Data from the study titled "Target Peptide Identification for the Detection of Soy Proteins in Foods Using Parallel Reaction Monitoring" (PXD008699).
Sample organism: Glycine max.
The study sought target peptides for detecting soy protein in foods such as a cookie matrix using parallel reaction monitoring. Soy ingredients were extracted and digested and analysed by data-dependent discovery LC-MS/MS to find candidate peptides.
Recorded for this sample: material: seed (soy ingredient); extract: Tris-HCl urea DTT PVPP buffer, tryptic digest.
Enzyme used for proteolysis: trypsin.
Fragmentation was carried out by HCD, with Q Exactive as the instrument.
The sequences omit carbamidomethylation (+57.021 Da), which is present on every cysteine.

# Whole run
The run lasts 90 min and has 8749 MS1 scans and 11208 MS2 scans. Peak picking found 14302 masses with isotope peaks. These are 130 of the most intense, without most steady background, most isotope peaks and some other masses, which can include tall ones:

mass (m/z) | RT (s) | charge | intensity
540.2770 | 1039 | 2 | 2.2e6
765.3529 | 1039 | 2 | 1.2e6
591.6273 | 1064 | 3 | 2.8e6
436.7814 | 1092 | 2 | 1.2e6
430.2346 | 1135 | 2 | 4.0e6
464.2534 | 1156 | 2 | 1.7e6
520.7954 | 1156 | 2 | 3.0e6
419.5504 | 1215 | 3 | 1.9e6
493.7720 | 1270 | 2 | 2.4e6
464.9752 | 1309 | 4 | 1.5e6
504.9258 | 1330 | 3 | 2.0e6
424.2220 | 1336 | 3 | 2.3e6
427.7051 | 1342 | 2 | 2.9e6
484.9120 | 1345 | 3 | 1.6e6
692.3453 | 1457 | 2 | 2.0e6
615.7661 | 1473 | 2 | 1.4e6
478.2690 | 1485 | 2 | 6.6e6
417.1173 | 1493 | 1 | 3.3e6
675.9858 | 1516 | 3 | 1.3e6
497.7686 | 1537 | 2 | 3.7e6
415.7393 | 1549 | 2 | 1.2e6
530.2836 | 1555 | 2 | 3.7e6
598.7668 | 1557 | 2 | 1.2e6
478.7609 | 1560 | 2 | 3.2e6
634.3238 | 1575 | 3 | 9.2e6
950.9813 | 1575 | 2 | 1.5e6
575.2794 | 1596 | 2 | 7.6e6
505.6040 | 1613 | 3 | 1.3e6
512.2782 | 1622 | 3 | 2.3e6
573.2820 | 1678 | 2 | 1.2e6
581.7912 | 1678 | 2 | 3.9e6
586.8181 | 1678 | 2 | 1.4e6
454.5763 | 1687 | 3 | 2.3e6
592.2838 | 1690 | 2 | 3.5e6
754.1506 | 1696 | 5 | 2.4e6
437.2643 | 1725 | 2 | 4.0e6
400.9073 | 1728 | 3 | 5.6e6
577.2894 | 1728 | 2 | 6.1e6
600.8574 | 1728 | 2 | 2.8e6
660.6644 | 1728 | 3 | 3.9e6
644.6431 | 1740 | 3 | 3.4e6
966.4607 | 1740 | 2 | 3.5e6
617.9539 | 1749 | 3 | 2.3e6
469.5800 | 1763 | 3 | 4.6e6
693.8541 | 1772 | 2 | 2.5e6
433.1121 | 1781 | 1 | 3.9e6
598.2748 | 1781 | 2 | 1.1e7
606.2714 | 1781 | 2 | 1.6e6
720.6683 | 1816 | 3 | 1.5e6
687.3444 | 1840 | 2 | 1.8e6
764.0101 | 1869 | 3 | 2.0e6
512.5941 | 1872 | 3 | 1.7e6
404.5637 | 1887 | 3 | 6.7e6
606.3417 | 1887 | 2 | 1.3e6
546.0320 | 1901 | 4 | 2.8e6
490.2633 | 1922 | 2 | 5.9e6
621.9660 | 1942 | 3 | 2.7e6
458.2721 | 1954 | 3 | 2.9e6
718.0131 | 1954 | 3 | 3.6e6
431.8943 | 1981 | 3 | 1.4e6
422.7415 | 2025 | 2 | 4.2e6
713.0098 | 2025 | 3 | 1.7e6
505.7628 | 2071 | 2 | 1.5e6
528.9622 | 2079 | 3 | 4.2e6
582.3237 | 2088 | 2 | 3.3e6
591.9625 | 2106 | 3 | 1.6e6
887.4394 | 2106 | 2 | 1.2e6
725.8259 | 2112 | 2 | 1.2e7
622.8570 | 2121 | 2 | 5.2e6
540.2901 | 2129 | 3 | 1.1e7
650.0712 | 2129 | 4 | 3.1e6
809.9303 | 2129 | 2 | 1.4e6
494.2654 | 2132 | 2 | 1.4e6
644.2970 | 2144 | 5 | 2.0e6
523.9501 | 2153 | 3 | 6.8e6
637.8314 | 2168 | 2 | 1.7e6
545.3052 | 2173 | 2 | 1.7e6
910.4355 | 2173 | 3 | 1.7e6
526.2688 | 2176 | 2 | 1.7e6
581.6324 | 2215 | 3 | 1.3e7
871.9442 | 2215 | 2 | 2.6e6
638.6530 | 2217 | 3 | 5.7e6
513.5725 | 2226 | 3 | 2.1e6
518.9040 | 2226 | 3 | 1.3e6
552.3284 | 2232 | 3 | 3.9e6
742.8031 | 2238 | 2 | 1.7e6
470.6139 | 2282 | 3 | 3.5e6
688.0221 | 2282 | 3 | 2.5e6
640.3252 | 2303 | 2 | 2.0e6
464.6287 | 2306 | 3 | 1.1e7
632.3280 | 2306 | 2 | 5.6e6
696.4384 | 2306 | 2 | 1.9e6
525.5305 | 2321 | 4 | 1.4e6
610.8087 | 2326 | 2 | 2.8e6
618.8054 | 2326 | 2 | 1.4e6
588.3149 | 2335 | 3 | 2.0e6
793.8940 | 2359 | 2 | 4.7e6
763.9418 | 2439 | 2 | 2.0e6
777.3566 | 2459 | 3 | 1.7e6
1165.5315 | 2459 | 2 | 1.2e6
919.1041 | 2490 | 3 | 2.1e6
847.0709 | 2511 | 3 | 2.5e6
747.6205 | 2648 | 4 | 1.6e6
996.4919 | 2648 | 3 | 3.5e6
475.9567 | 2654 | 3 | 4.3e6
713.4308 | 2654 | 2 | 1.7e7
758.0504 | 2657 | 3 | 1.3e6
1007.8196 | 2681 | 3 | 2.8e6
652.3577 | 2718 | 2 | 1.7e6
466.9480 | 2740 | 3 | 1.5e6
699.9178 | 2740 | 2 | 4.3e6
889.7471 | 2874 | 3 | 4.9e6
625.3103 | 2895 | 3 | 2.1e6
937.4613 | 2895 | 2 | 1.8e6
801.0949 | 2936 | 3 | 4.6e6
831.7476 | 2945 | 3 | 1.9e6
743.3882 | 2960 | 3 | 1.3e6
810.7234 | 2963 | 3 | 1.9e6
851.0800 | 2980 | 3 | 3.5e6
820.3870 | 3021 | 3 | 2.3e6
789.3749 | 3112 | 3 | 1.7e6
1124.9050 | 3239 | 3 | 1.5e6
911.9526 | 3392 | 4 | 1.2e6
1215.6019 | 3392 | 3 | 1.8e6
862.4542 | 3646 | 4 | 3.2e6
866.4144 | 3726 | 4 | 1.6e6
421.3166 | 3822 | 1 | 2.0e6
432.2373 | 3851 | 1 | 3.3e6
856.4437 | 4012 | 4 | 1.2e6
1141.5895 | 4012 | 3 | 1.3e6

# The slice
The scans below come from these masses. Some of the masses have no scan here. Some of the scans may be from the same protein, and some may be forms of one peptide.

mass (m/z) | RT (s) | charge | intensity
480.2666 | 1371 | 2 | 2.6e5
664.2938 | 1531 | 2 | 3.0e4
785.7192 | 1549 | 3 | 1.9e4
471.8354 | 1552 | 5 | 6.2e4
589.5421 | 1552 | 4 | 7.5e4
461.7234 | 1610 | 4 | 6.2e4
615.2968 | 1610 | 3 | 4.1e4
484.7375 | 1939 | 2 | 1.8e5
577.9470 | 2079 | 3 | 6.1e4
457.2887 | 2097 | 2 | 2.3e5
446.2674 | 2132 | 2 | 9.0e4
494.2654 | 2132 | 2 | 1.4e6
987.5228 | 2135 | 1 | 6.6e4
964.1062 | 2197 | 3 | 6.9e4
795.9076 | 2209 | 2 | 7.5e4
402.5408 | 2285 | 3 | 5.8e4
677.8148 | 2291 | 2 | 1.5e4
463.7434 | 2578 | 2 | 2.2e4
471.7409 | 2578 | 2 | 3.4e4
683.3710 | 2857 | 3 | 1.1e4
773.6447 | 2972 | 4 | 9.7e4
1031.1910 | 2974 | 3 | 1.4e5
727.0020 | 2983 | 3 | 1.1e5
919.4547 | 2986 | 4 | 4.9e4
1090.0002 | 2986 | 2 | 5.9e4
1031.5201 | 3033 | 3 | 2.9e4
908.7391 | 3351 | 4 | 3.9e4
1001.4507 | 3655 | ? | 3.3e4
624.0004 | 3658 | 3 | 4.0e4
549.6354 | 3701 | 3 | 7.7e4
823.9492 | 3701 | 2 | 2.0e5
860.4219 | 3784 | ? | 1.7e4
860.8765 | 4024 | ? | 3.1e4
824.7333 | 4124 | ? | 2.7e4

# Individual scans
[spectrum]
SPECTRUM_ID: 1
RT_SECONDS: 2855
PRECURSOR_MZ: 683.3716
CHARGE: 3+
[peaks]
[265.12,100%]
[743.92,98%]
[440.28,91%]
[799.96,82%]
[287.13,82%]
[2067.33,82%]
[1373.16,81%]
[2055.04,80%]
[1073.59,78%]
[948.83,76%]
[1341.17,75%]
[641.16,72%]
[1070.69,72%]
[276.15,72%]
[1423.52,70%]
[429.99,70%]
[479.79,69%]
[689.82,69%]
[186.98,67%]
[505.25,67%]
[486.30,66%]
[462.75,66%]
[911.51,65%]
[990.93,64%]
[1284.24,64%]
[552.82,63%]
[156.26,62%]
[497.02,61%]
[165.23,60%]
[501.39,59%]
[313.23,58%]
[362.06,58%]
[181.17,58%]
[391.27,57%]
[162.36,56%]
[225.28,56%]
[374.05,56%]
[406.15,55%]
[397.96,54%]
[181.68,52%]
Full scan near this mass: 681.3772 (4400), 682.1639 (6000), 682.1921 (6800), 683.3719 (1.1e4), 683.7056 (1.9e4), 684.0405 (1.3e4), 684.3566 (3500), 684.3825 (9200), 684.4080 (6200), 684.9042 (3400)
Peak assignments: 479.79 is y9^2+; 1073.59 is y10; 799.96 is y15^2+; 265.12 is b2
Interpretation: YTNALGLELDLTDKGLGVR [0.60]
From: Glutaredoxin-dependent peroxiredoxin (GLYMA_09G192800, A0A0R0IAF2), if the peptide is right

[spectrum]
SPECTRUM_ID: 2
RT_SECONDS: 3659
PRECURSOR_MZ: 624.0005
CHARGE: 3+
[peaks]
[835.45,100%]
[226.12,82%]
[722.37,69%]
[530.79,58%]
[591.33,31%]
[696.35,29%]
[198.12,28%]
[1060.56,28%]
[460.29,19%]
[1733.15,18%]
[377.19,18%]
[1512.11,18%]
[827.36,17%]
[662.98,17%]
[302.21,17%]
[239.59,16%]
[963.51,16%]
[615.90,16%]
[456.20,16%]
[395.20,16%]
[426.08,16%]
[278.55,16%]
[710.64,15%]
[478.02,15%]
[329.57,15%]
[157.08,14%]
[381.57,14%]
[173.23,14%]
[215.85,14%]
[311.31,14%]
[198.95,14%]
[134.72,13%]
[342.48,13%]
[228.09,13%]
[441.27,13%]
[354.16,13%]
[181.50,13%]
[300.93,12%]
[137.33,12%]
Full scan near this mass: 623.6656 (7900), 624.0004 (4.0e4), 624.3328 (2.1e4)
Peak assignments: 460.29 is y4; 591.33 is y5; 722.37 is y6; 835.45 is y7; 963.51 is y8; 1060.56 is y9; 530.79 is y9^2+; 395.20 is b4; 696.35 is b7; 377.19 is b4-H2O; 198.12 is internal PQ-CO; 226.12 is internal PQ
Interpretation: GHSLPFGIPQLMMALTR via the M+1 peak [0.99]
From: DUF1264 domain-containing protein (LOC100306351, I1LN49)

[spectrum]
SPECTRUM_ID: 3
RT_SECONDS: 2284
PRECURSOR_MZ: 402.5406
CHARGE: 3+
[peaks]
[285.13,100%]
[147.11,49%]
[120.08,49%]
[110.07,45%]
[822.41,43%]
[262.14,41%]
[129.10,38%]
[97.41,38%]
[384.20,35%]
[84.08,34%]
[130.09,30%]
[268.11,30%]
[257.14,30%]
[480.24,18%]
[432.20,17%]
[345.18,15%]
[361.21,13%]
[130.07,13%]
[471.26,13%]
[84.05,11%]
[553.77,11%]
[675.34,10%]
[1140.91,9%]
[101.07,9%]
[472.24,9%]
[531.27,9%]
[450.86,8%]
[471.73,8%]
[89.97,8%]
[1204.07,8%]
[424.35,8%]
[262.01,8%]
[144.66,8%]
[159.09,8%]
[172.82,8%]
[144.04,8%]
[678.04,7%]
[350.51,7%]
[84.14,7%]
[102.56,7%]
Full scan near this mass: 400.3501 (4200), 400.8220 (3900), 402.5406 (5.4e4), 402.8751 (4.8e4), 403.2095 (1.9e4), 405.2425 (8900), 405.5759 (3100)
Peak assignments: 147.11 is y1; 262.14 is y2; 361.21 is y3; 675.34 is y5; 822.41 is y6; 480.24 is y7^2+; 553.77 is y8^2+; 384.20 is b3; 531.27 is b4; 129.10 is y1-H2O; 130.09 is y1-NH3; 471.26 is y4-H2O; 472.24 is y4-NH3; 471.73 is y7-NH3^2+; 257.14 is internal FH-CO; 285.13 is internal FH; 432.20 is internal FHF; 84.05 is immonium Q-NH3; 84.08 is immonium K-NH3; 101.07 is immonium Q; 110.07 is immonium H; 120.08 is immonium F; 159.09 is immonium W
Interpretation: VFHFWQVDK [0.99]
From: DUF1264 domain-containing protein (LOC100306351, I1LN49)

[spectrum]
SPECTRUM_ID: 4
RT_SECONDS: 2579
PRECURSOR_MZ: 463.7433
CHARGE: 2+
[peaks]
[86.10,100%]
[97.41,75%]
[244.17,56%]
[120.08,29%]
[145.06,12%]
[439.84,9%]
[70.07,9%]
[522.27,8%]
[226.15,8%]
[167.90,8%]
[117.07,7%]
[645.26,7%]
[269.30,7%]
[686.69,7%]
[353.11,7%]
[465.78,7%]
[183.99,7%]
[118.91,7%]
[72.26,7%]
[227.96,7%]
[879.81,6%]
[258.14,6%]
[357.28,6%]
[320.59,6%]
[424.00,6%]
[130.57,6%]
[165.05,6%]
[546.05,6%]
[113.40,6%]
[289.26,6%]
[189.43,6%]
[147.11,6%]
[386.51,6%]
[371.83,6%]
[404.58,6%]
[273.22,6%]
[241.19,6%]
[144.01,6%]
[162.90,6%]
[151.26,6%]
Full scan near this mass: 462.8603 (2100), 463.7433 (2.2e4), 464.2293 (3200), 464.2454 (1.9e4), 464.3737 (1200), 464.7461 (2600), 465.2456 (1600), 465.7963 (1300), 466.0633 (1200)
Peak assignments: 244.17 is y2; 522.27 is y4; 145.06 is b2; 258.14 is b3; 226.15 is y2-H2O; 117.07 is a2; 70.07 is immonium P; 86.10 is immonium L/I; 120.08 is immonium F
Interpretation: SGLFFMPK [0.95]
From: DUF1264 domain-containing protein (LOC100306351, I1LN49)

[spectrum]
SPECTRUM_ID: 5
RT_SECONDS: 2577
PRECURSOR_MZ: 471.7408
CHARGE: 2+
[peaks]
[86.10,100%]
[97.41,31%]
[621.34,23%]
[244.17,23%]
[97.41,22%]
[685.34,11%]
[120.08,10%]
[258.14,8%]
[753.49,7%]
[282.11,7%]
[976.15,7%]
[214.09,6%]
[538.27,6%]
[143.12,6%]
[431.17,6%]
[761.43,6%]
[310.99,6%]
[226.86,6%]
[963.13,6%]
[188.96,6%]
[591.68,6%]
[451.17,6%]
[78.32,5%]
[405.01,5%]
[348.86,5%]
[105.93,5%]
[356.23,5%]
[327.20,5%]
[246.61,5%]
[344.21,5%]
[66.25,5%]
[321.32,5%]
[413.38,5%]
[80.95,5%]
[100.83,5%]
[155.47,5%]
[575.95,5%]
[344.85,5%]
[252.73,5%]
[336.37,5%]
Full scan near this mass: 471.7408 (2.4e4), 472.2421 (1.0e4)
Compared with scan 4, the neutral mass is about 16.00 Da heavier. Shared peaks include that scan's b3 and y2. Moved by the same mass: that scan's y4 to 538.27.
Peak assignments: 244.17 is y2; 538.27 is y4; 685.34 is y5; 258.14 is b3; 327.20 is y3-CH4SO; 621.34 is y5-CH4SO; 86.10 is immonium L/I; 120.08 is immonium F
Interpretation: SGLFFM[Oxidation]PK [0.90]
From: DUF1264 domain-containing protein (LOC100306351, I1LN49)

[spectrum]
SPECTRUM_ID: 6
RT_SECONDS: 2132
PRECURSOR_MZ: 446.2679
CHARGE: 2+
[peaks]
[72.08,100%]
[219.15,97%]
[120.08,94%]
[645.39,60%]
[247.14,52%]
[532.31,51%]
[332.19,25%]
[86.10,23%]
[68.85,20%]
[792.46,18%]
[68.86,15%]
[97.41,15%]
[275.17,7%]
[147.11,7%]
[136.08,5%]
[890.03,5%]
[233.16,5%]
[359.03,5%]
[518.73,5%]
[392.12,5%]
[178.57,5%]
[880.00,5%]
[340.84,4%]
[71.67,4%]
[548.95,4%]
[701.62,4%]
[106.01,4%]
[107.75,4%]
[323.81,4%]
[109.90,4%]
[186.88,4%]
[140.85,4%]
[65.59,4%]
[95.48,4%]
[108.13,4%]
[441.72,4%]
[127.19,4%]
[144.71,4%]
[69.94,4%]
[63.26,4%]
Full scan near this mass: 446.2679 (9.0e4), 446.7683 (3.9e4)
Peak assignments: 147.11 is y1; 275.17 is y3; 332.19 is y4; 532.31 is y6; 645.39 is y7; 792.46 is y8; 247.14 is b2; 219.15 is a2; 72.08 is immonium V; 86.10 is immonium L/I; 120.08 is immonium F
Interpretation: VFLSLGGAK [0.99]
From: Acidic endochitinase (LOC547449, I1NH02)

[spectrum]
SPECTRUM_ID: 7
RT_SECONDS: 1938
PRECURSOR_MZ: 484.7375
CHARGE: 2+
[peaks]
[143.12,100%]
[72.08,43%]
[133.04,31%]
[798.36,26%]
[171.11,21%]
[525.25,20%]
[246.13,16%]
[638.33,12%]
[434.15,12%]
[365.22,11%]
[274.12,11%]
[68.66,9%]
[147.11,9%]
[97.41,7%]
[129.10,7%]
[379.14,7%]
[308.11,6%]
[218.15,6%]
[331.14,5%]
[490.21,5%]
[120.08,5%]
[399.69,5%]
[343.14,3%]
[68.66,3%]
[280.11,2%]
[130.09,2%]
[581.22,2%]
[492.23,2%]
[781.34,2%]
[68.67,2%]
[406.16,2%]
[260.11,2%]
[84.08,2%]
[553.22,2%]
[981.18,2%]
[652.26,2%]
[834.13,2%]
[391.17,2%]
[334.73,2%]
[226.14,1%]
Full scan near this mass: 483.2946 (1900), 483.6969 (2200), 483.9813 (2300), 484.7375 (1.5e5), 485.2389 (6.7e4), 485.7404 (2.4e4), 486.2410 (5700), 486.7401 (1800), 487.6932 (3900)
Peak assignments: 147.11 is y1; 218.15 is y2; 365.22 is y3; 525.25 is y4; 638.33 is y5; 798.36 is y6; 399.69 is y6^2+; 171.11 is b2; 331.14 is b3; 129.10 is y1-H2O; 130.09 is y1-NH3; 781.34 is y6-NH3; 391.17 is y6-NH3^2+; 143.12 is a2; 246.13 is internal CL-CO; 260.11 is internal VC; 274.12 is internal CL; 280.11 is internal CF-CO; 308.11 is internal CF; 379.14 is internal CFA; 434.15 is internal CLC; 492.23 is internal LCFA; 581.22 is internal CLCF; 72.08 is immonium V; 84.08 is immonium K-NH3; 120.08 is immonium F; 133.04 is immonium C(cam)
Interpretation: AVCLCFAK [0.99]
From: Uncharacterized protein (LOC100809384, A0A0R0J965)

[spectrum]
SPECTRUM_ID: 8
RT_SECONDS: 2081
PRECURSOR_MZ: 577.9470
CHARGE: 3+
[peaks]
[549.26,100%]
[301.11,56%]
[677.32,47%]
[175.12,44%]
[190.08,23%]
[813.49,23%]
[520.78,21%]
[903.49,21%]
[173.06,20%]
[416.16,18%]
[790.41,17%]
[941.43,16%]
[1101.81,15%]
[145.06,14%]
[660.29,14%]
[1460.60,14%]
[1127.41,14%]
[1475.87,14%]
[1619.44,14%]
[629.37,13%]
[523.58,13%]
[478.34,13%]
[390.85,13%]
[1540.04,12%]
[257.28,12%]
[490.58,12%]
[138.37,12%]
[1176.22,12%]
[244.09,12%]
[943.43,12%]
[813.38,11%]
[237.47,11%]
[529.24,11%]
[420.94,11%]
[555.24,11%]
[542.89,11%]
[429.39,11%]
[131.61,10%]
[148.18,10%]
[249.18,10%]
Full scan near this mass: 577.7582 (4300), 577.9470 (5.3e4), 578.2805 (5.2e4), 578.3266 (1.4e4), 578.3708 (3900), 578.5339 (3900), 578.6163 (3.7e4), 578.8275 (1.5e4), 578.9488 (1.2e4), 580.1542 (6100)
Peak assignments: 175.12 is y1; 549.26 is y5; 677.32 is y6; 790.41 is y7; 903.49 is y8; 520.78 is y9^2+; 173.06 is b2; 301.11 is b3; 660.29 is y6-NH3; 145.06 is a2; 416.16 is internal YDH; 529.24 is internal IYDH
Interpretation: DGQIYDHLLQSSAER [0.99]
From: DUF1264 domain-containing protein (LOC100306351, I1LN49)

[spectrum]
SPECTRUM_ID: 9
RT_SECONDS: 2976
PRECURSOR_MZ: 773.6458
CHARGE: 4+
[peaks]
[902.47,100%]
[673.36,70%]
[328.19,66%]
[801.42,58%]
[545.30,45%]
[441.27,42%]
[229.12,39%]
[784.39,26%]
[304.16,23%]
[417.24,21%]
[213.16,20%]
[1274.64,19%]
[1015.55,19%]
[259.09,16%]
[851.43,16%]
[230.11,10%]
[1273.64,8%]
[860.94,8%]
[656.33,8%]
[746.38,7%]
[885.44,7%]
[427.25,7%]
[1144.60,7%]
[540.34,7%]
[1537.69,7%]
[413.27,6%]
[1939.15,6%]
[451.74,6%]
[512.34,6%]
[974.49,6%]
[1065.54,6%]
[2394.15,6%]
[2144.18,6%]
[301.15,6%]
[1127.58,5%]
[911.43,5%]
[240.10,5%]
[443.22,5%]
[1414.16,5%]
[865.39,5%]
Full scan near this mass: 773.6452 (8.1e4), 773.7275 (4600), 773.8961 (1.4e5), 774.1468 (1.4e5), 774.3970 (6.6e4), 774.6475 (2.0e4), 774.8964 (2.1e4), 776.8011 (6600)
Peak assignments: 304.16 is y2; 417.24 is y3; 545.30 is y4; 673.36 is y5; 801.42 is y6; 902.47 is y7; 451.74 is y7^2+; 1015.55 is y8; 1144.60 is y9; 1273.64 is y10; 229.12 is b2; 328.19 is b3; 441.27 is b4; 540.34 is b5; 974.49 is b18^2+; 656.33 is y5-NH3; 784.39 is y6-NH3; 885.44 is y7-NH3; 443.22 is y7-NH3^2+; 413.27 is a4; 512.34 is a5; 213.16 is internal VL; 230.11 is internal TQ; 259.09 is internal EE; 301.15 is internal NSV; 427.25 is internal DVLV
Interpretation: LDVLVNNAAEQHLTNSVEEITQQQLER [0.99]
From: Uncharacterized protein (LOC100809384, A0A0R0J965)

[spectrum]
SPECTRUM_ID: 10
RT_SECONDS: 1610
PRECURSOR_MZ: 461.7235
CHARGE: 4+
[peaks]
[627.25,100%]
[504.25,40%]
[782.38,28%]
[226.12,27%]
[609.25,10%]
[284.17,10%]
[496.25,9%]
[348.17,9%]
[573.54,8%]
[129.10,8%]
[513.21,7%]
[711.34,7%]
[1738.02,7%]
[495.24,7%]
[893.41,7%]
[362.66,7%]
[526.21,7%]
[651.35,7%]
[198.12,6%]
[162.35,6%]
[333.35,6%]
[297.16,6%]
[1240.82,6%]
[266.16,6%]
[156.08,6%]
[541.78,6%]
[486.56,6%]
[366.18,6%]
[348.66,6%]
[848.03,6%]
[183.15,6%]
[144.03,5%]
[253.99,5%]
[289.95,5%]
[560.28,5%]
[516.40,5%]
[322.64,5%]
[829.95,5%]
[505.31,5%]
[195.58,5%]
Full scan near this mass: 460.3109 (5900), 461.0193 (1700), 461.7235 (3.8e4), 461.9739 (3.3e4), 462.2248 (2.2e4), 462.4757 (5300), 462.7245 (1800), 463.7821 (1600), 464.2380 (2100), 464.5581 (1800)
Peak assignments: 284.17 is y2; 496.25 is y4; 711.34 is y6; 782.38 is y7; 504.25 is y9^2+; 366.18 is b3; 513.21 is b4; 627.25 is b5; 362.66 is b6^2+; 129.10 is y1-H2O; 266.16 is y2-H2O; 893.41 is y8-NH3; 495.24 is y9-H2O^2+; 348.17 is b3-H2O; 609.25 is b5-H2O; 198.12 is internal PQ-CO; 226.12 is internal PQ; 297.16 is internal PQA
Interpretation: EHVM[Oxidation]NPLPQATNPDHK [0.99]
From: Uncharacterized protein (LOC100809384, A0A0R0J965)

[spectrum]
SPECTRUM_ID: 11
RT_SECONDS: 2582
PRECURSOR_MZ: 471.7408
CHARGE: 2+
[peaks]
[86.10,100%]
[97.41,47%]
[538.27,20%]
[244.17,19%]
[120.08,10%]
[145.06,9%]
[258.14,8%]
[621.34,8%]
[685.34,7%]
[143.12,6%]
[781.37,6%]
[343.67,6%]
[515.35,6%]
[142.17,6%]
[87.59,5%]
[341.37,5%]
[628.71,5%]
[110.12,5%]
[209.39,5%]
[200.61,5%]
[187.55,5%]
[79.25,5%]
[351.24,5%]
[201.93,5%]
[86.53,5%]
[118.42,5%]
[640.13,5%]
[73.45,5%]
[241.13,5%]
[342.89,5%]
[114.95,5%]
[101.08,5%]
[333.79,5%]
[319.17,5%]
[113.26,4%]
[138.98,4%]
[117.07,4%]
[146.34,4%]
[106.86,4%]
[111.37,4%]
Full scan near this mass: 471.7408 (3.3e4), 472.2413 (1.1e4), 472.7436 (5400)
Same precursor as scan 5 and at about the same time. Recurring here: scan 5's b3, y2, y4 and y5.
Peak assignments: 244.17 is y2; 538.27 is y4; 685.34 is y5; 145.06 is b2; 258.14 is b3; 621.34 is y5-CH4SO; 117.07 is a2; 86.10 is immonium L/I; 120.08 is immonium F
Interpretation: SGLFFM[Oxidation]PK [0.99]
From: DUF1264 domain-containing protein (LOC100306351, I1LN49)

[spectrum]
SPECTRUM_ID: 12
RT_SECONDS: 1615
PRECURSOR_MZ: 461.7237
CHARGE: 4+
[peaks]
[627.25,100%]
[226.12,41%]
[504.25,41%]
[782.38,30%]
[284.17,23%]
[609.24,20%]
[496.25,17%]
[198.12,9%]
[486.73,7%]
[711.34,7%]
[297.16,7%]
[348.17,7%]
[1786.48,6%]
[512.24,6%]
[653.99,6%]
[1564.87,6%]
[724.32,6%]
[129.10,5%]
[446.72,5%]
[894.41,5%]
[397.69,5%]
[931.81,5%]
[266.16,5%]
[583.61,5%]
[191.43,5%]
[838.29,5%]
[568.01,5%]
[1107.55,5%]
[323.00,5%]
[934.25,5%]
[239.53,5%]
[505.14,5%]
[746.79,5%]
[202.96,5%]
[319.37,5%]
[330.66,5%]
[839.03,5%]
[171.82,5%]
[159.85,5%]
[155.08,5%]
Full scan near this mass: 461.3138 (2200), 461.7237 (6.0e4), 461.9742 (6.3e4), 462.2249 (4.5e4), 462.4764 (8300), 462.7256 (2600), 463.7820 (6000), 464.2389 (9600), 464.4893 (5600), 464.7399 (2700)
Same precursor as scan 10 and at about the same time. Recurring here: that scan's b5, y2, y4, y6, y7 and y9^2+.
Peak assignments: 284.17 is y2; 496.25 is y4; 711.34 is y6; 782.38 is y7; 504.25 is y9^2+; 627.25 is b5; 129.10 is y1-H2O; 266.16 is y2-H2O; 446.72 is y8-H2O^2+; 348.17 is b3-H2O; 609.24 is b5-H2O; 198.12 is internal PQ-CO; 226.12 is internal PQ; 297.16 is internal PQA; 512.24 is internal PQATN
Interpretation: EHVM[Oxidation]NPLPQATNPDHK [0.90]
From: Uncharacterized protein (LOC100809384, A0A0R0J965)

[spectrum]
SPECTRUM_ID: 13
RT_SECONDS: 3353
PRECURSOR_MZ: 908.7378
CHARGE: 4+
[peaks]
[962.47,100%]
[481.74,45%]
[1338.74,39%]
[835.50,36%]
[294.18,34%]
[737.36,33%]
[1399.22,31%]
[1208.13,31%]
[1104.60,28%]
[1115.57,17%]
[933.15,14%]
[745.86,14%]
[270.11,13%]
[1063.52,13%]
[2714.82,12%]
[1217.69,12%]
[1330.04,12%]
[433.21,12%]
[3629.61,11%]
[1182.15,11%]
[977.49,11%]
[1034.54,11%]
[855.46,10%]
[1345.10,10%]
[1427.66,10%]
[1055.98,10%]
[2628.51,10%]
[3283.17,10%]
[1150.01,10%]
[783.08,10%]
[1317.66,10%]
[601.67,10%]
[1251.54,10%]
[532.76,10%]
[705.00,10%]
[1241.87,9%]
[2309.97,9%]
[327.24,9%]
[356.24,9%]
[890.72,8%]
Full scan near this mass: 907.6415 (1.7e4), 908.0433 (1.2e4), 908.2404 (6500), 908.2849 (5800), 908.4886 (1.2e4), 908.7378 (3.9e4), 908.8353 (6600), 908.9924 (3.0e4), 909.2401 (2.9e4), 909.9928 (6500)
Peak assignments: 1338.74 is y13; 855.46 is y16^2+; 977.49 is y18^2+; 1115.57 is y20^2+; 835.50 is b9; 1104.60 is b12; 1217.69 is b13; 270.11 is internal PDG
Interpretation: APIAVGNVIPDGILAYLDEENKPQTVSIHSLATGK via the M+1 peak [0.45]
From: Glutaredoxin-dependent peroxiredoxin (GLYMA_09G192800, A0A0R0IAF2), if the peptide is right

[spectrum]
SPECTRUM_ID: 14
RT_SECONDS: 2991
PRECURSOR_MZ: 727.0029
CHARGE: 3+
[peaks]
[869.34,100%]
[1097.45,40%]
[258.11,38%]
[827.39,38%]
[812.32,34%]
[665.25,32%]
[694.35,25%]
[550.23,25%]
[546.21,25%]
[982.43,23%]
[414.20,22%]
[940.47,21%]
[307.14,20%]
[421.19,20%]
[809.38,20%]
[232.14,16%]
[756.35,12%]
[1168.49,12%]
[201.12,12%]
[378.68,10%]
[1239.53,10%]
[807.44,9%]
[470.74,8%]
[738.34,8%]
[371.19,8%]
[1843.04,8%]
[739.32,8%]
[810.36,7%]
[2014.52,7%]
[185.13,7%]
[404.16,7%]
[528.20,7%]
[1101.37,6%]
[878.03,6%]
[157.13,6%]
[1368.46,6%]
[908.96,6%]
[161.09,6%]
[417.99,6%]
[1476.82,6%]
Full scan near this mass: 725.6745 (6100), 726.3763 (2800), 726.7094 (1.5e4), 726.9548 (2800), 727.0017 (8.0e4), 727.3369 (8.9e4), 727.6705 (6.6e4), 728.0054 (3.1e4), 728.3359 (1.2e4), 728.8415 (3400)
Peak assignments: 307.14 is y2; 421.19 is y3; 550.23 is y4; 665.25 is y5; 812.32 is y6; 869.34 is y7; 982.43 is y8; 1097.45 is y9; 1168.49 is y10; 1239.53 is y11; 546.21 is b6; 756.35 is b8; 827.39 is b9; 940.47 is b10; 404.16 is y3-NH3; 528.20 is b6-H2O; 738.34 is b8-H2O; 739.32 is b8-NH3; 809.38 is b9-H2O; 810.36 is b9-NH3; 161.09 is a2; 157.13 is internal LA-CO; 185.13 is internal LA; 258.11 is internal AAD; 371.19 is internal IAAD
Interpretation: TSGADNPLAIAADIGFDENCK [0.99]
From: Uncharacterized protein (LOC100809384, A0A0R0J965)

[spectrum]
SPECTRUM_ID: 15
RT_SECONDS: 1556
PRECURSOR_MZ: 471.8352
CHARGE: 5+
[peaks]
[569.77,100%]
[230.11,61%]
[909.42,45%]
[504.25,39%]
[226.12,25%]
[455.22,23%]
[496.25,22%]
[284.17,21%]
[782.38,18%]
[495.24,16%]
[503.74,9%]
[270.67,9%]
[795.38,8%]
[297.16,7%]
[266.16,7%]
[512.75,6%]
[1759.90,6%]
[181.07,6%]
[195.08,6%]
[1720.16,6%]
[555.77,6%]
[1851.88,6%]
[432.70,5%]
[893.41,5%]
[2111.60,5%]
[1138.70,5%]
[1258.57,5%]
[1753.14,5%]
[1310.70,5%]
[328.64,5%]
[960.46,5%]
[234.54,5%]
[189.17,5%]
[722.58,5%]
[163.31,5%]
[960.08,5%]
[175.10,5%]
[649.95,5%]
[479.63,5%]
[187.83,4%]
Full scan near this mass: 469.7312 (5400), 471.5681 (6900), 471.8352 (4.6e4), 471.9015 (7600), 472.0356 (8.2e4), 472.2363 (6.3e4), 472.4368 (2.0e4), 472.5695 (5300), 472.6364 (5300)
Compared with scan 12, this peptide measures about 511.27 Da heavier. Recurring here: that scan's y2, y4, y7 and y9^2+.
Peak assignments: 284.17 is y2; 496.25 is y4; 782.38 is y7; 504.25 is y9^2+; 230.11 is b2; 512.75 is b9^2+; 569.77 is b10^2+; 266.16 is y2-H2O; 893.41 is y8-NH3; 495.24 is y9-H2O^2+; 503.74 is b9-H2O^2+; 226.12 is internal QP; 297.16 is internal PQA
Interpretation: TQPGKEHVM[Oxidation]NPLPQATNPDHK [0.90]
From: Uncharacterized protein (LOC100809384, A0A0R0J965)

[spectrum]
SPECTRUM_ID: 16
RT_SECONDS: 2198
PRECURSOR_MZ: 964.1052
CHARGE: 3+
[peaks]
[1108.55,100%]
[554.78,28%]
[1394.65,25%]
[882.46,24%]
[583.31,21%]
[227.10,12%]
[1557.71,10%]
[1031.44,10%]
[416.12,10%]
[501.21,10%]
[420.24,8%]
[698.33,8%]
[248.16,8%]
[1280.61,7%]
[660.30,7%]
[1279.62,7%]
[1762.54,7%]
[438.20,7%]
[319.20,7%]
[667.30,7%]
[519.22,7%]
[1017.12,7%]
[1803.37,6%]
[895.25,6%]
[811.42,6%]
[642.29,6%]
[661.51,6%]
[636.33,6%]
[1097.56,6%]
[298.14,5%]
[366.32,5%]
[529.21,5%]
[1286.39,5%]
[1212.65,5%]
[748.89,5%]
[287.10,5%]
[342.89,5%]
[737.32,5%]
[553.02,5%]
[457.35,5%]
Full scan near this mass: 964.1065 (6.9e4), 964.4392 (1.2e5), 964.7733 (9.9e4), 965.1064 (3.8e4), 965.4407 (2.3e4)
Peak assignments: 248.16 is y2; 319.20 is y3; 420.24 is y4; 583.31 is y5; 698.33 is y6; 811.42 is y7; 882.46 is y8; 1108.55 is y10; 554.78 is y10^2+; 1279.62 is y12; 1394.65 is y13; 1557.71 is y14; 660.30 is b6; 416.12 is b4-H2O; 529.21 is b5-H2O; 642.29 is b6-H2O; 1031.44 is b10-H2O; 227.10 is internal PE; 287.10 is internal N[Deamidated]GN; 298.14 is internal PEA; 1280.61 is y12 M+1
Interpretation: EGSCIINSTSVNAYN[Deamidated]GNPEALDYTATK [0.80]; alternatively EGSCIINSTSVNAYNGN[Deamidated]PEALDYTATK [0.10]
From: Uncharacterized protein (LOC100809384, A0A0R0J965)

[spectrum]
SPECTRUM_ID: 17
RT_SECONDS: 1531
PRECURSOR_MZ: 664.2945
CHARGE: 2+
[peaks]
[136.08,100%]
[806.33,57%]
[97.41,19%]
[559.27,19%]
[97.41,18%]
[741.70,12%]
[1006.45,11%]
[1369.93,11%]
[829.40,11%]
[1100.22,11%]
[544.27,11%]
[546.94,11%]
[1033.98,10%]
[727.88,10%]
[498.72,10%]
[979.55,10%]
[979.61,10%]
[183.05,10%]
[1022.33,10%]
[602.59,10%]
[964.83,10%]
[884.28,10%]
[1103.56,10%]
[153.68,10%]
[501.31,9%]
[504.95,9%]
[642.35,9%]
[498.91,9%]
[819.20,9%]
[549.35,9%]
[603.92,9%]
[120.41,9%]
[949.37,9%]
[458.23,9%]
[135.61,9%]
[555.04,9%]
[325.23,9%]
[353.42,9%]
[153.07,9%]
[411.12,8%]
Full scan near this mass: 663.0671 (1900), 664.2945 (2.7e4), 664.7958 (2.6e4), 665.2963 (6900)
Peak assignments: 559.27 is y5; 806.33 is y7; 1006.45 is y9; 136.08 is immonium Y
Interpretation: GTYSLCSPEDAK [0.90]
From: Acidic endochitinase (LOC547449, I1NH02)

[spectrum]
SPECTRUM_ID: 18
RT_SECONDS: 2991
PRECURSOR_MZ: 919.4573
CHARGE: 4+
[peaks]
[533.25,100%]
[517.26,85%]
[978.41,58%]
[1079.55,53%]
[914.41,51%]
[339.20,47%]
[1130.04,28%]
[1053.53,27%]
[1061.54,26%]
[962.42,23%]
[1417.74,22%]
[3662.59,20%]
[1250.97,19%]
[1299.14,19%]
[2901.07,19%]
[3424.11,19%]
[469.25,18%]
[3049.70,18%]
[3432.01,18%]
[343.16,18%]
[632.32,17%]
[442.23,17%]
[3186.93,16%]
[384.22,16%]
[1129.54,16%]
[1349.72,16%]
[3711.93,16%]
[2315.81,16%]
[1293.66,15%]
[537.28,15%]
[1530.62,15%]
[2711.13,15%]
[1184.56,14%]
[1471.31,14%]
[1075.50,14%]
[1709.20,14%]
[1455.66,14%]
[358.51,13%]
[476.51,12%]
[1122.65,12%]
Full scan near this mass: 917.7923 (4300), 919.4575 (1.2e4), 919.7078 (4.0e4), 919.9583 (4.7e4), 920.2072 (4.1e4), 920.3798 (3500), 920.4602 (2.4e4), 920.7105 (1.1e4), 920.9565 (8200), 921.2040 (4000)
Peak assignments: 533.25 is y4; 632.32 is y5; 978.41 is y8; 1129.54 is y20^2+; 442.23 is b5; 1079.55 is b11; 1417.74 is b14; 469.25 is y4-CH4SO; 914.41 is y8-CH4SO; 1184.56 is y21-H2O^2+; 1061.54 is b11-H2O; 339.20 is internal PIQ; 343.16 is internal N[Deamidated]GVA; 384.22 is internal PASK; 537.28 is internal PGPVW; 1130.04 is y20^2+ M+1
Interpretation: VN[Deamidated]GVAPGPVWTPIQPASKPAEMIQNLGCEVPM[Oxidation]NR [0.50]
From: Uncharacterized protein (LOC100809384, A0A0R0J965), if the peptide is right

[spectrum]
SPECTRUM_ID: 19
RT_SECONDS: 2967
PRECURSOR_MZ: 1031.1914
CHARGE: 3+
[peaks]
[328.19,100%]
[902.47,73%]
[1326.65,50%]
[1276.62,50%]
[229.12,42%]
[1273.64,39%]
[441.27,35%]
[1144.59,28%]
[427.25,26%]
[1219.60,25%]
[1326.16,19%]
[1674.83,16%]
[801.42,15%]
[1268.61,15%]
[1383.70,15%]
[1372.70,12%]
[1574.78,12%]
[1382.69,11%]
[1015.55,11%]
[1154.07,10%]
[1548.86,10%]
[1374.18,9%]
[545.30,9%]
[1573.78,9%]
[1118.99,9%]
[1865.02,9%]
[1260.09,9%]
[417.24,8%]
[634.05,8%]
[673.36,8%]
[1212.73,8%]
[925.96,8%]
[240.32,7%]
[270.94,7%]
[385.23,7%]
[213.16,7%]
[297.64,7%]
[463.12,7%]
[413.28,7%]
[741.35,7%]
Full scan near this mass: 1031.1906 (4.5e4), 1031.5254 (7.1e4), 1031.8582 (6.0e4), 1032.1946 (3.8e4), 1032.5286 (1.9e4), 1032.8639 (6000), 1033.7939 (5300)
Same neutral mass as scan 9, in a different charge state and at about the same time. Shared peaks include that scan's y3, y4, y5, y6, y7, y8, y9 and y10.
Peak assignments: 417.24 is y3; 545.30 is y4; 673.36 is y5; 801.42 is y6; 902.47 is y7; 1015.55 is y8; 1144.59 is y9; 1273.64 is y10; 1372.70 is y11; 1573.78 is y13; 1674.83 is y14; 1219.60 is y21^2+; 1276.62 is y22^2+; 1326.16 is y23^2+; 1382.69 is y24^2+; 229.12 is b2; 328.19 is b3; 441.27 is b4; 1154.07 is y20-NH3^2+; 1374.18 is y24-NH3^2+; 413.28 is a4; 213.16 is internal VL; 427.25 is internal DVLV; 1326.65 is y23^2+ M+1; 1574.78 is y13 M+1
Interpretation: LDVLVNNAAEQHLTNSVEEITQQQLER [0.99]
From: Uncharacterized protein (LOC100809384, A0A0R0J965)

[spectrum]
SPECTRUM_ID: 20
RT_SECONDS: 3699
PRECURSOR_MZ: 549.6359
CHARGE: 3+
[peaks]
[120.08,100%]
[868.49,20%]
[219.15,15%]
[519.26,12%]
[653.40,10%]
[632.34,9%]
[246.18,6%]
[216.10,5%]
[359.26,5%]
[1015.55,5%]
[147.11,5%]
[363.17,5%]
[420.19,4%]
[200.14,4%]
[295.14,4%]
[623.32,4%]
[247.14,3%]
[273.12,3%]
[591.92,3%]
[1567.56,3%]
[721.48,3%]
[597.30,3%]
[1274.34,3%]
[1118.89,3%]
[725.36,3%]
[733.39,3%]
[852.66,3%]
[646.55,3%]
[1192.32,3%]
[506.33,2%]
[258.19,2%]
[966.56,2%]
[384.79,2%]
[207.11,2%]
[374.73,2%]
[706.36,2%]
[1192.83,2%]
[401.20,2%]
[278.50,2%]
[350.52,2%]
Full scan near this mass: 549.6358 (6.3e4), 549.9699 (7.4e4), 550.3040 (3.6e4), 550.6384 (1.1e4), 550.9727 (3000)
Peak assignments: 147.11 is y1; 246.18 is y2; 359.26 is y3; 506.33 is y4; 653.40 is y5; 868.49 is y7; 1015.55 is y8; 247.14 is b2; 519.26 is b5; 632.34 is b6; 219.15 is a2; 216.10 is internal TN; 273.12 is internal GTN; 295.14 is internal FF; 363.17 is internal FSQ; 420.19 is internal FGTN; 120.08 is immonium F
Interpretation: VFGTNIFSQFFLVK [0.99]
From: Uncharacterized protein (LOC100809384, A0A0R0J965)

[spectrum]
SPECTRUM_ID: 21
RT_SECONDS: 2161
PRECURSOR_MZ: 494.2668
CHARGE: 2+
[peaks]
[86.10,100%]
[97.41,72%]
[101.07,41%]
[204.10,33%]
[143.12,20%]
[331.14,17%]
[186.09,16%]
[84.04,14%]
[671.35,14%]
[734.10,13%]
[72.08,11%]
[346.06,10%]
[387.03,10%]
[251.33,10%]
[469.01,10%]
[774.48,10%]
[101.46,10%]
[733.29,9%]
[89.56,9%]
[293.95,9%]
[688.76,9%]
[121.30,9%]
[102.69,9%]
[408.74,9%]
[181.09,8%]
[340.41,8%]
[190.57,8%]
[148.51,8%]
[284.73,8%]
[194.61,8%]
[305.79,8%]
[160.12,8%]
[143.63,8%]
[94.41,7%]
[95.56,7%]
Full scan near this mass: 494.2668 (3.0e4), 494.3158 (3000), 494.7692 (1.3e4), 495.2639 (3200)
Peak assignments: 204.10 is y2; 331.14 is b3; 671.35 is b7; 186.09 is y2-H2O; 143.12 is a2; 72.08 is immonium V; 84.04 is immonium Q-NH3; 86.10 is immonium L/I; 101.07 is immonium Q
Interpretation: VACGIIGLQG [0.90]
From: Superoxide dismutase [Cu-Zn] (SOD1, Q7M1R5)

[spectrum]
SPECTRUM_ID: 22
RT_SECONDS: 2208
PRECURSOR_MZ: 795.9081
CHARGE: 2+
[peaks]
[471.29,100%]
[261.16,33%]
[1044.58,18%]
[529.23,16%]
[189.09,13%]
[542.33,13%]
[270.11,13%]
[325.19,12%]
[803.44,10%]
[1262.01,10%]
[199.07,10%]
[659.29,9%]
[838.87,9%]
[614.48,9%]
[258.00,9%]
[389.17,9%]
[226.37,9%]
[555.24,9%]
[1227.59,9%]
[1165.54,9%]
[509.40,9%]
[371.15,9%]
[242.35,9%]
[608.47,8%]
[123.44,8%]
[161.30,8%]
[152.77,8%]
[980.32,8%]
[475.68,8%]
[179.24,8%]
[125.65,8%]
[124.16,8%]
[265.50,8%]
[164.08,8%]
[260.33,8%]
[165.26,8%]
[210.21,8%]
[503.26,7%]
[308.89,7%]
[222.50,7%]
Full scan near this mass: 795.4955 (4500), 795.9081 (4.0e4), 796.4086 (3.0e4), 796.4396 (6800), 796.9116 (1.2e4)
Peak assignments: 261.16 is y2; 471.29 is y4; 542.33 is y5; 803.44 is y7; 1044.58 is y9; 389.17 is b4; 199.07 is b2-H2O; 270.11 is b3-H2O; 371.15 is b4-H2O; 529.23 is b6-H2O; 189.09 is a2; 325.19 is internal PIN; 503.26 is internal IQNF
Interpretation: DTATSAIQNFAPINK [0.90]
From: DUF1264 domain-containing protein (LOC100306351, I1LN49)

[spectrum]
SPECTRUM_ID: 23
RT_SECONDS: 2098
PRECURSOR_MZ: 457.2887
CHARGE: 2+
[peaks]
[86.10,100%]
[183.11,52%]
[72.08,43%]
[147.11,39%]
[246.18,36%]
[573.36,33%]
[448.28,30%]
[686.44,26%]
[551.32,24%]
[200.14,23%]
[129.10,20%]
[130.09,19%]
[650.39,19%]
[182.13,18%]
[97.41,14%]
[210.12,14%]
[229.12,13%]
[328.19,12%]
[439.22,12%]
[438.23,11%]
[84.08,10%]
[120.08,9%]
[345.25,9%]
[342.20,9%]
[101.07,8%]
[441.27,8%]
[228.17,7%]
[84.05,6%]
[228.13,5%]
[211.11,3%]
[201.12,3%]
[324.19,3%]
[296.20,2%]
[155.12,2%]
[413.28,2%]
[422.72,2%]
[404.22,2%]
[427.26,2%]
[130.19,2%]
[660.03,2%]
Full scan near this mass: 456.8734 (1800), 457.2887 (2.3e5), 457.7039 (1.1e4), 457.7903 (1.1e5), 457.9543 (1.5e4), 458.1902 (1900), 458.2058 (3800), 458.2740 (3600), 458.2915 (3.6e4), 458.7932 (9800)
Peak assignments: 147.11 is y1; 246.18 is y2; 345.25 is y3; 573.36 is y5; 686.44 is y6; 228.13 is b2; 129.10 is y1-H2O; 130.09 is y1-NH3; 228.17 is y2-H2O; 210.12 is b2-H2O; 211.11 is b2-NH3; 324.19 is b3-NH3; 438.23 is b4-H2O; 439.22 is b4-NH3; 551.32 is b5-H2O; 650.39 is b6-H2O; 101.07 is a1; 200.14 is a2; 448.28 is precursor-H2O^2+; 201.12 is internal ID-CO; 229.12 is internal ID; 328.19 is internal VID; 342.20 is internal IDL; 427.26 is internal DLVV; 441.27 is internal VIDL; 72.08 is immonium V; 84.05 is immonium Q-NH3; 84.08 is immonium K-NH3; 86.10 is immonium L/I
Interpretation: QVIDLVVK [0.99]
From: Uncharacterized protein (LOC100809384, A0A0R0J965)

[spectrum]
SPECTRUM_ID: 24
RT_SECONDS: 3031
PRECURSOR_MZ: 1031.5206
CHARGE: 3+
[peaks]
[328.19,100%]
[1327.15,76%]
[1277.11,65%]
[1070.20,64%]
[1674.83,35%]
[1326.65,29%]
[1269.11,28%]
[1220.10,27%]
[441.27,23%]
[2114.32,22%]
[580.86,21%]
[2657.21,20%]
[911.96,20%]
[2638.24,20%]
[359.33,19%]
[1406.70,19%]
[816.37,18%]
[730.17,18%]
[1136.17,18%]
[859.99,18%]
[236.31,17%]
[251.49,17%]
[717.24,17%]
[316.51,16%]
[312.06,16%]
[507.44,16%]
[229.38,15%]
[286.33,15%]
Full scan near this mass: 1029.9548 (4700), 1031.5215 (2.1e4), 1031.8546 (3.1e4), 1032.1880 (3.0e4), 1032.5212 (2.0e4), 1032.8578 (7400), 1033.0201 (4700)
Peak assignments: 1674.83 is y14; 1220.10 is y21^2+; 1277.11 is y22^2+; 1326.65 is y23^2+; 328.19 is b3; 441.27 is b4; 1327.15 is y23^2+ M+1
Interpretation: LDVLVNN[Deamidated]AAEQHLTNSVEEITQQQLER [0.25]; alternatively LDVLVN[Deamidated]NAAEQHLTNSVEEITQQQLER [0.05]
From: Uncharacterized protein (LOC100809384, A0A0R0J965), if the peptide is right

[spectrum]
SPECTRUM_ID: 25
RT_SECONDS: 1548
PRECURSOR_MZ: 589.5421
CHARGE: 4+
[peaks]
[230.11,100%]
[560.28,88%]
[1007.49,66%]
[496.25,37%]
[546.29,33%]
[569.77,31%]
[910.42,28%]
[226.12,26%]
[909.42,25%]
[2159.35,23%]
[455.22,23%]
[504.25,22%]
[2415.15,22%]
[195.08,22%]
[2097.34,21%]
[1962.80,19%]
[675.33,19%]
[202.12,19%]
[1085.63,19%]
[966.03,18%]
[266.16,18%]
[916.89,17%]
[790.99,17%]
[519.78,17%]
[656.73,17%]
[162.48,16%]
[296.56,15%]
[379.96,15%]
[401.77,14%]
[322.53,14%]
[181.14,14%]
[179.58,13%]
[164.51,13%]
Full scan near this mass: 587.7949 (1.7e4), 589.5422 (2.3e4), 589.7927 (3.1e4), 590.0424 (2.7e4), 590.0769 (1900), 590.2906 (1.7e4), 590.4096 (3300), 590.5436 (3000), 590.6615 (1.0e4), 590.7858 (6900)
The same neutral mass as scan 15, in a different charge state and at about the same time. The peaks in common include that scan's b2, b10^2+, y4 and y9^2+.
Peak assignments: 496.25 is y4; 910.42 is y8; 1007.49 is y9; 504.25 is y9^2+; 230.11 is b2; 569.77 is b10^2+; 266.16 is y2-H2O; 202.12 is a2
Interpretation: TQPGKEHVM[Oxidation]NPLPQATNPDHK [0.85]
From: Uncharacterized protein (LOC100809384, A0A0R0J965)

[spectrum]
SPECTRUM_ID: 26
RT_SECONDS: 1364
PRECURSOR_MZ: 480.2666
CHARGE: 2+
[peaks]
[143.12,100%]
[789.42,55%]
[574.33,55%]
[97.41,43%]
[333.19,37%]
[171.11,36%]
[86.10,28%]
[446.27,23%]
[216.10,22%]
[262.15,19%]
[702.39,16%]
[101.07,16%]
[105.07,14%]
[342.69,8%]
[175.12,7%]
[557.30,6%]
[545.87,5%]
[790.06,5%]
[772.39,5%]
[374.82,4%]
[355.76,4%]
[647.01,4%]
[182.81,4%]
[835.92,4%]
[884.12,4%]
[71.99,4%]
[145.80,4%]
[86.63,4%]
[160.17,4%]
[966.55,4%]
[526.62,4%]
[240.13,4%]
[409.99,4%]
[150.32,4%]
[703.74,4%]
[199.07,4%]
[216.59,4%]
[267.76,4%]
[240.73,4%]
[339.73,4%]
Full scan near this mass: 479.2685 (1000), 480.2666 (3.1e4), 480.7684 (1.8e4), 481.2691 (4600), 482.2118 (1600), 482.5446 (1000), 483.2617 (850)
Peak assignments: 175.12 is y1; 262.15 is y2; 333.19 is y3; 446.27 is y4; 574.33 is y5; 702.39 is y6; 789.42 is y7; 171.11 is b2; 557.30 is y5-NH3; 342.69 is y6-H2O^2+; 772.39 is y7-NH3; 240.13 is b3-H2O; 143.12 is a2; 216.10 is internal SQ; 86.10 is immonium L/I; 101.07 is immonium Q
Interpretation: GLSQQLASR [0.99]
From: Uncharacterized protein (LOC100809384, A0A0R0J965)

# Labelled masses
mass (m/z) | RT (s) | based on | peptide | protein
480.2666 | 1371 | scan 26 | GLSQQLASR | Uncharacterized protein (A0A0R0J965)
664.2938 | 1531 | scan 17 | GTYSLCSPEDAK | Acidic endochitinase (I1NH02)
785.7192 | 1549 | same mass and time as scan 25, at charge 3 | TQPGKEHVM[Oxidation]NPLPQATNPDHK | Uncharacterized protein (A0A0R0J965)
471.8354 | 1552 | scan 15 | TQPGKEHVM[Oxidation]NPLPQATNPDHK | Uncharacterized protein (A0A0R0J965)
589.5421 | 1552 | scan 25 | TQPGKEHVM[Oxidation]NPLPQATNPDHK | Uncharacterized protein (A0A0R0J965)
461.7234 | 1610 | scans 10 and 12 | EHVM[Oxidation]NPLPQATNPDHK | Uncharacterized protein (A0A0R0J965)
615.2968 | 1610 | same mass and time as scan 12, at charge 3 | EHVM[Oxidation]NPLPQATNPDHK | Uncharacterized protein (A0A0R0J965)
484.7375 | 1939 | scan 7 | AVCLCFAK | Uncharacterized protein (A0A0R0J965)
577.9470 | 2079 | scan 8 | DGQIYDHLLQSSAER | DUF1264 domain-containing protein (I1LN49)
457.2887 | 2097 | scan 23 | QVIDLVVK | Uncharacterized protein (A0A0R0J965)
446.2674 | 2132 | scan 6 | VFLSLGGAK | Acidic endochitinase (I1NH02)
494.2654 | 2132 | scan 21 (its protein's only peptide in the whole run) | VACGIIGLQG | SOD1 (rests on one peptide)
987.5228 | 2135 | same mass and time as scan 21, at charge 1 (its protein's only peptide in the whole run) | VACGIIGLQG | SOD1 (rests on one peptide)
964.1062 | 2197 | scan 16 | EGSCIINSTSVNAYN[Deamidated]GNPEALDYTATK (site uncertain) | Uncharacterized protein (A0A0R0J965)
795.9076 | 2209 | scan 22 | DTATSAIQNFAPINK | DUF1264 domain-containing protein (I1LN49)
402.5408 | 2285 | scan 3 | VFHFWQVDK | DUF1264 domain-containing protein (I1LN49)
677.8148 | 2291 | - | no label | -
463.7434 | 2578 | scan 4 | SGLFFMPK | DUF1264 domain-containing protein (I1LN49)
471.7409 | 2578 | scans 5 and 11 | SGLFFM[Oxidation]PK | DUF1264 domain-containing protein (I1LN49)
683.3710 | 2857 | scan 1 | YTNALGLELDLTDKGLGVR (uncertain) | Glutaredoxin-dependent peroxiredoxin (A0A0R0IAF2), if the peptide is right
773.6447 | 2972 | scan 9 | LDVLVNNAAEQHLTNSVEEITQQQLER | Uncharacterized protein (A0A0R0J965)
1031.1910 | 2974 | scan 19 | LDVLVNNAAEQHLTNSVEEITQQQLER | Uncharacterized protein (A0A0R0J965)
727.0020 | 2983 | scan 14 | TSGADNPLAIAADIGFDENCK | Uncharacterized protein (A0A0R0J965)
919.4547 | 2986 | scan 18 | VN[Deamidated]GVAPGPVWTPIQPASKPAEMIQNLGCEVPM[Oxidation]NR (uncertain) | Uncharacterized protein (A0A0R0J965), if the peptide is right
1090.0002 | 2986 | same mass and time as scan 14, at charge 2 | TSGADNPLAIAADIGFDENCK | Uncharacterized protein (A0A0R0J965)
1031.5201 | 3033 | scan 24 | LDVLVNN[Deamidated]AAEQHLTNSVEEITQQQLER (only a guess) | Uncharacterized protein (A0A0R0J965), if the peptide is right
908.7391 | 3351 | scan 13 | APIAVGNVIPDGILAYLDEENKPQTVSIHSLATGK via the M+1 peak (only a guess) | Glutaredoxin-dependent peroxiredoxin (A0A0R0IAF2), if the peptide is right
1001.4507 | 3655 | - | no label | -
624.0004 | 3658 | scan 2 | GHSLPFGIPQLMMALTR via the M+1 peak | DUF1264 domain-containing protein (I1LN49)
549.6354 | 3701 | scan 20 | VFGTNIFSQFFLVK | Uncharacterized protein (A0A0R0J965)
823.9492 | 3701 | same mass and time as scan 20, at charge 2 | VFGTNIFSQFFLVK | Uncharacterized protein (A0A0R0J965)
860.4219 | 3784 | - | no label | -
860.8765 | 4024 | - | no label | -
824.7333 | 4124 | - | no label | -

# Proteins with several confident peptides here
- Scans 2, 3, 4, 5, 8, 11 and 22: 5 peptides of DUF1264 domain-containing protein (LOC100306351, I1LN49). These scans cover residues 17-31, 110-117 and 137-177 of its 234 residues.
- Scans 6 and 17: 2 peptides of Acidic endochitinase (LOC547449, I1NH02). These scans cover residues 101-121 of its 333 residues.
- Scans 7, 9, 10, 12, 14, 15, 16, 19, 20, 23, 25 and 26: 9 peptides of Uncharacterized protein (LOC100809384, A0A0R0J965). These scans cover residues 16-36, 83-90, 120-148, 153-193, 201-227 and 236-244 of its 319 residues. Scans 18 and 24 may belong here too.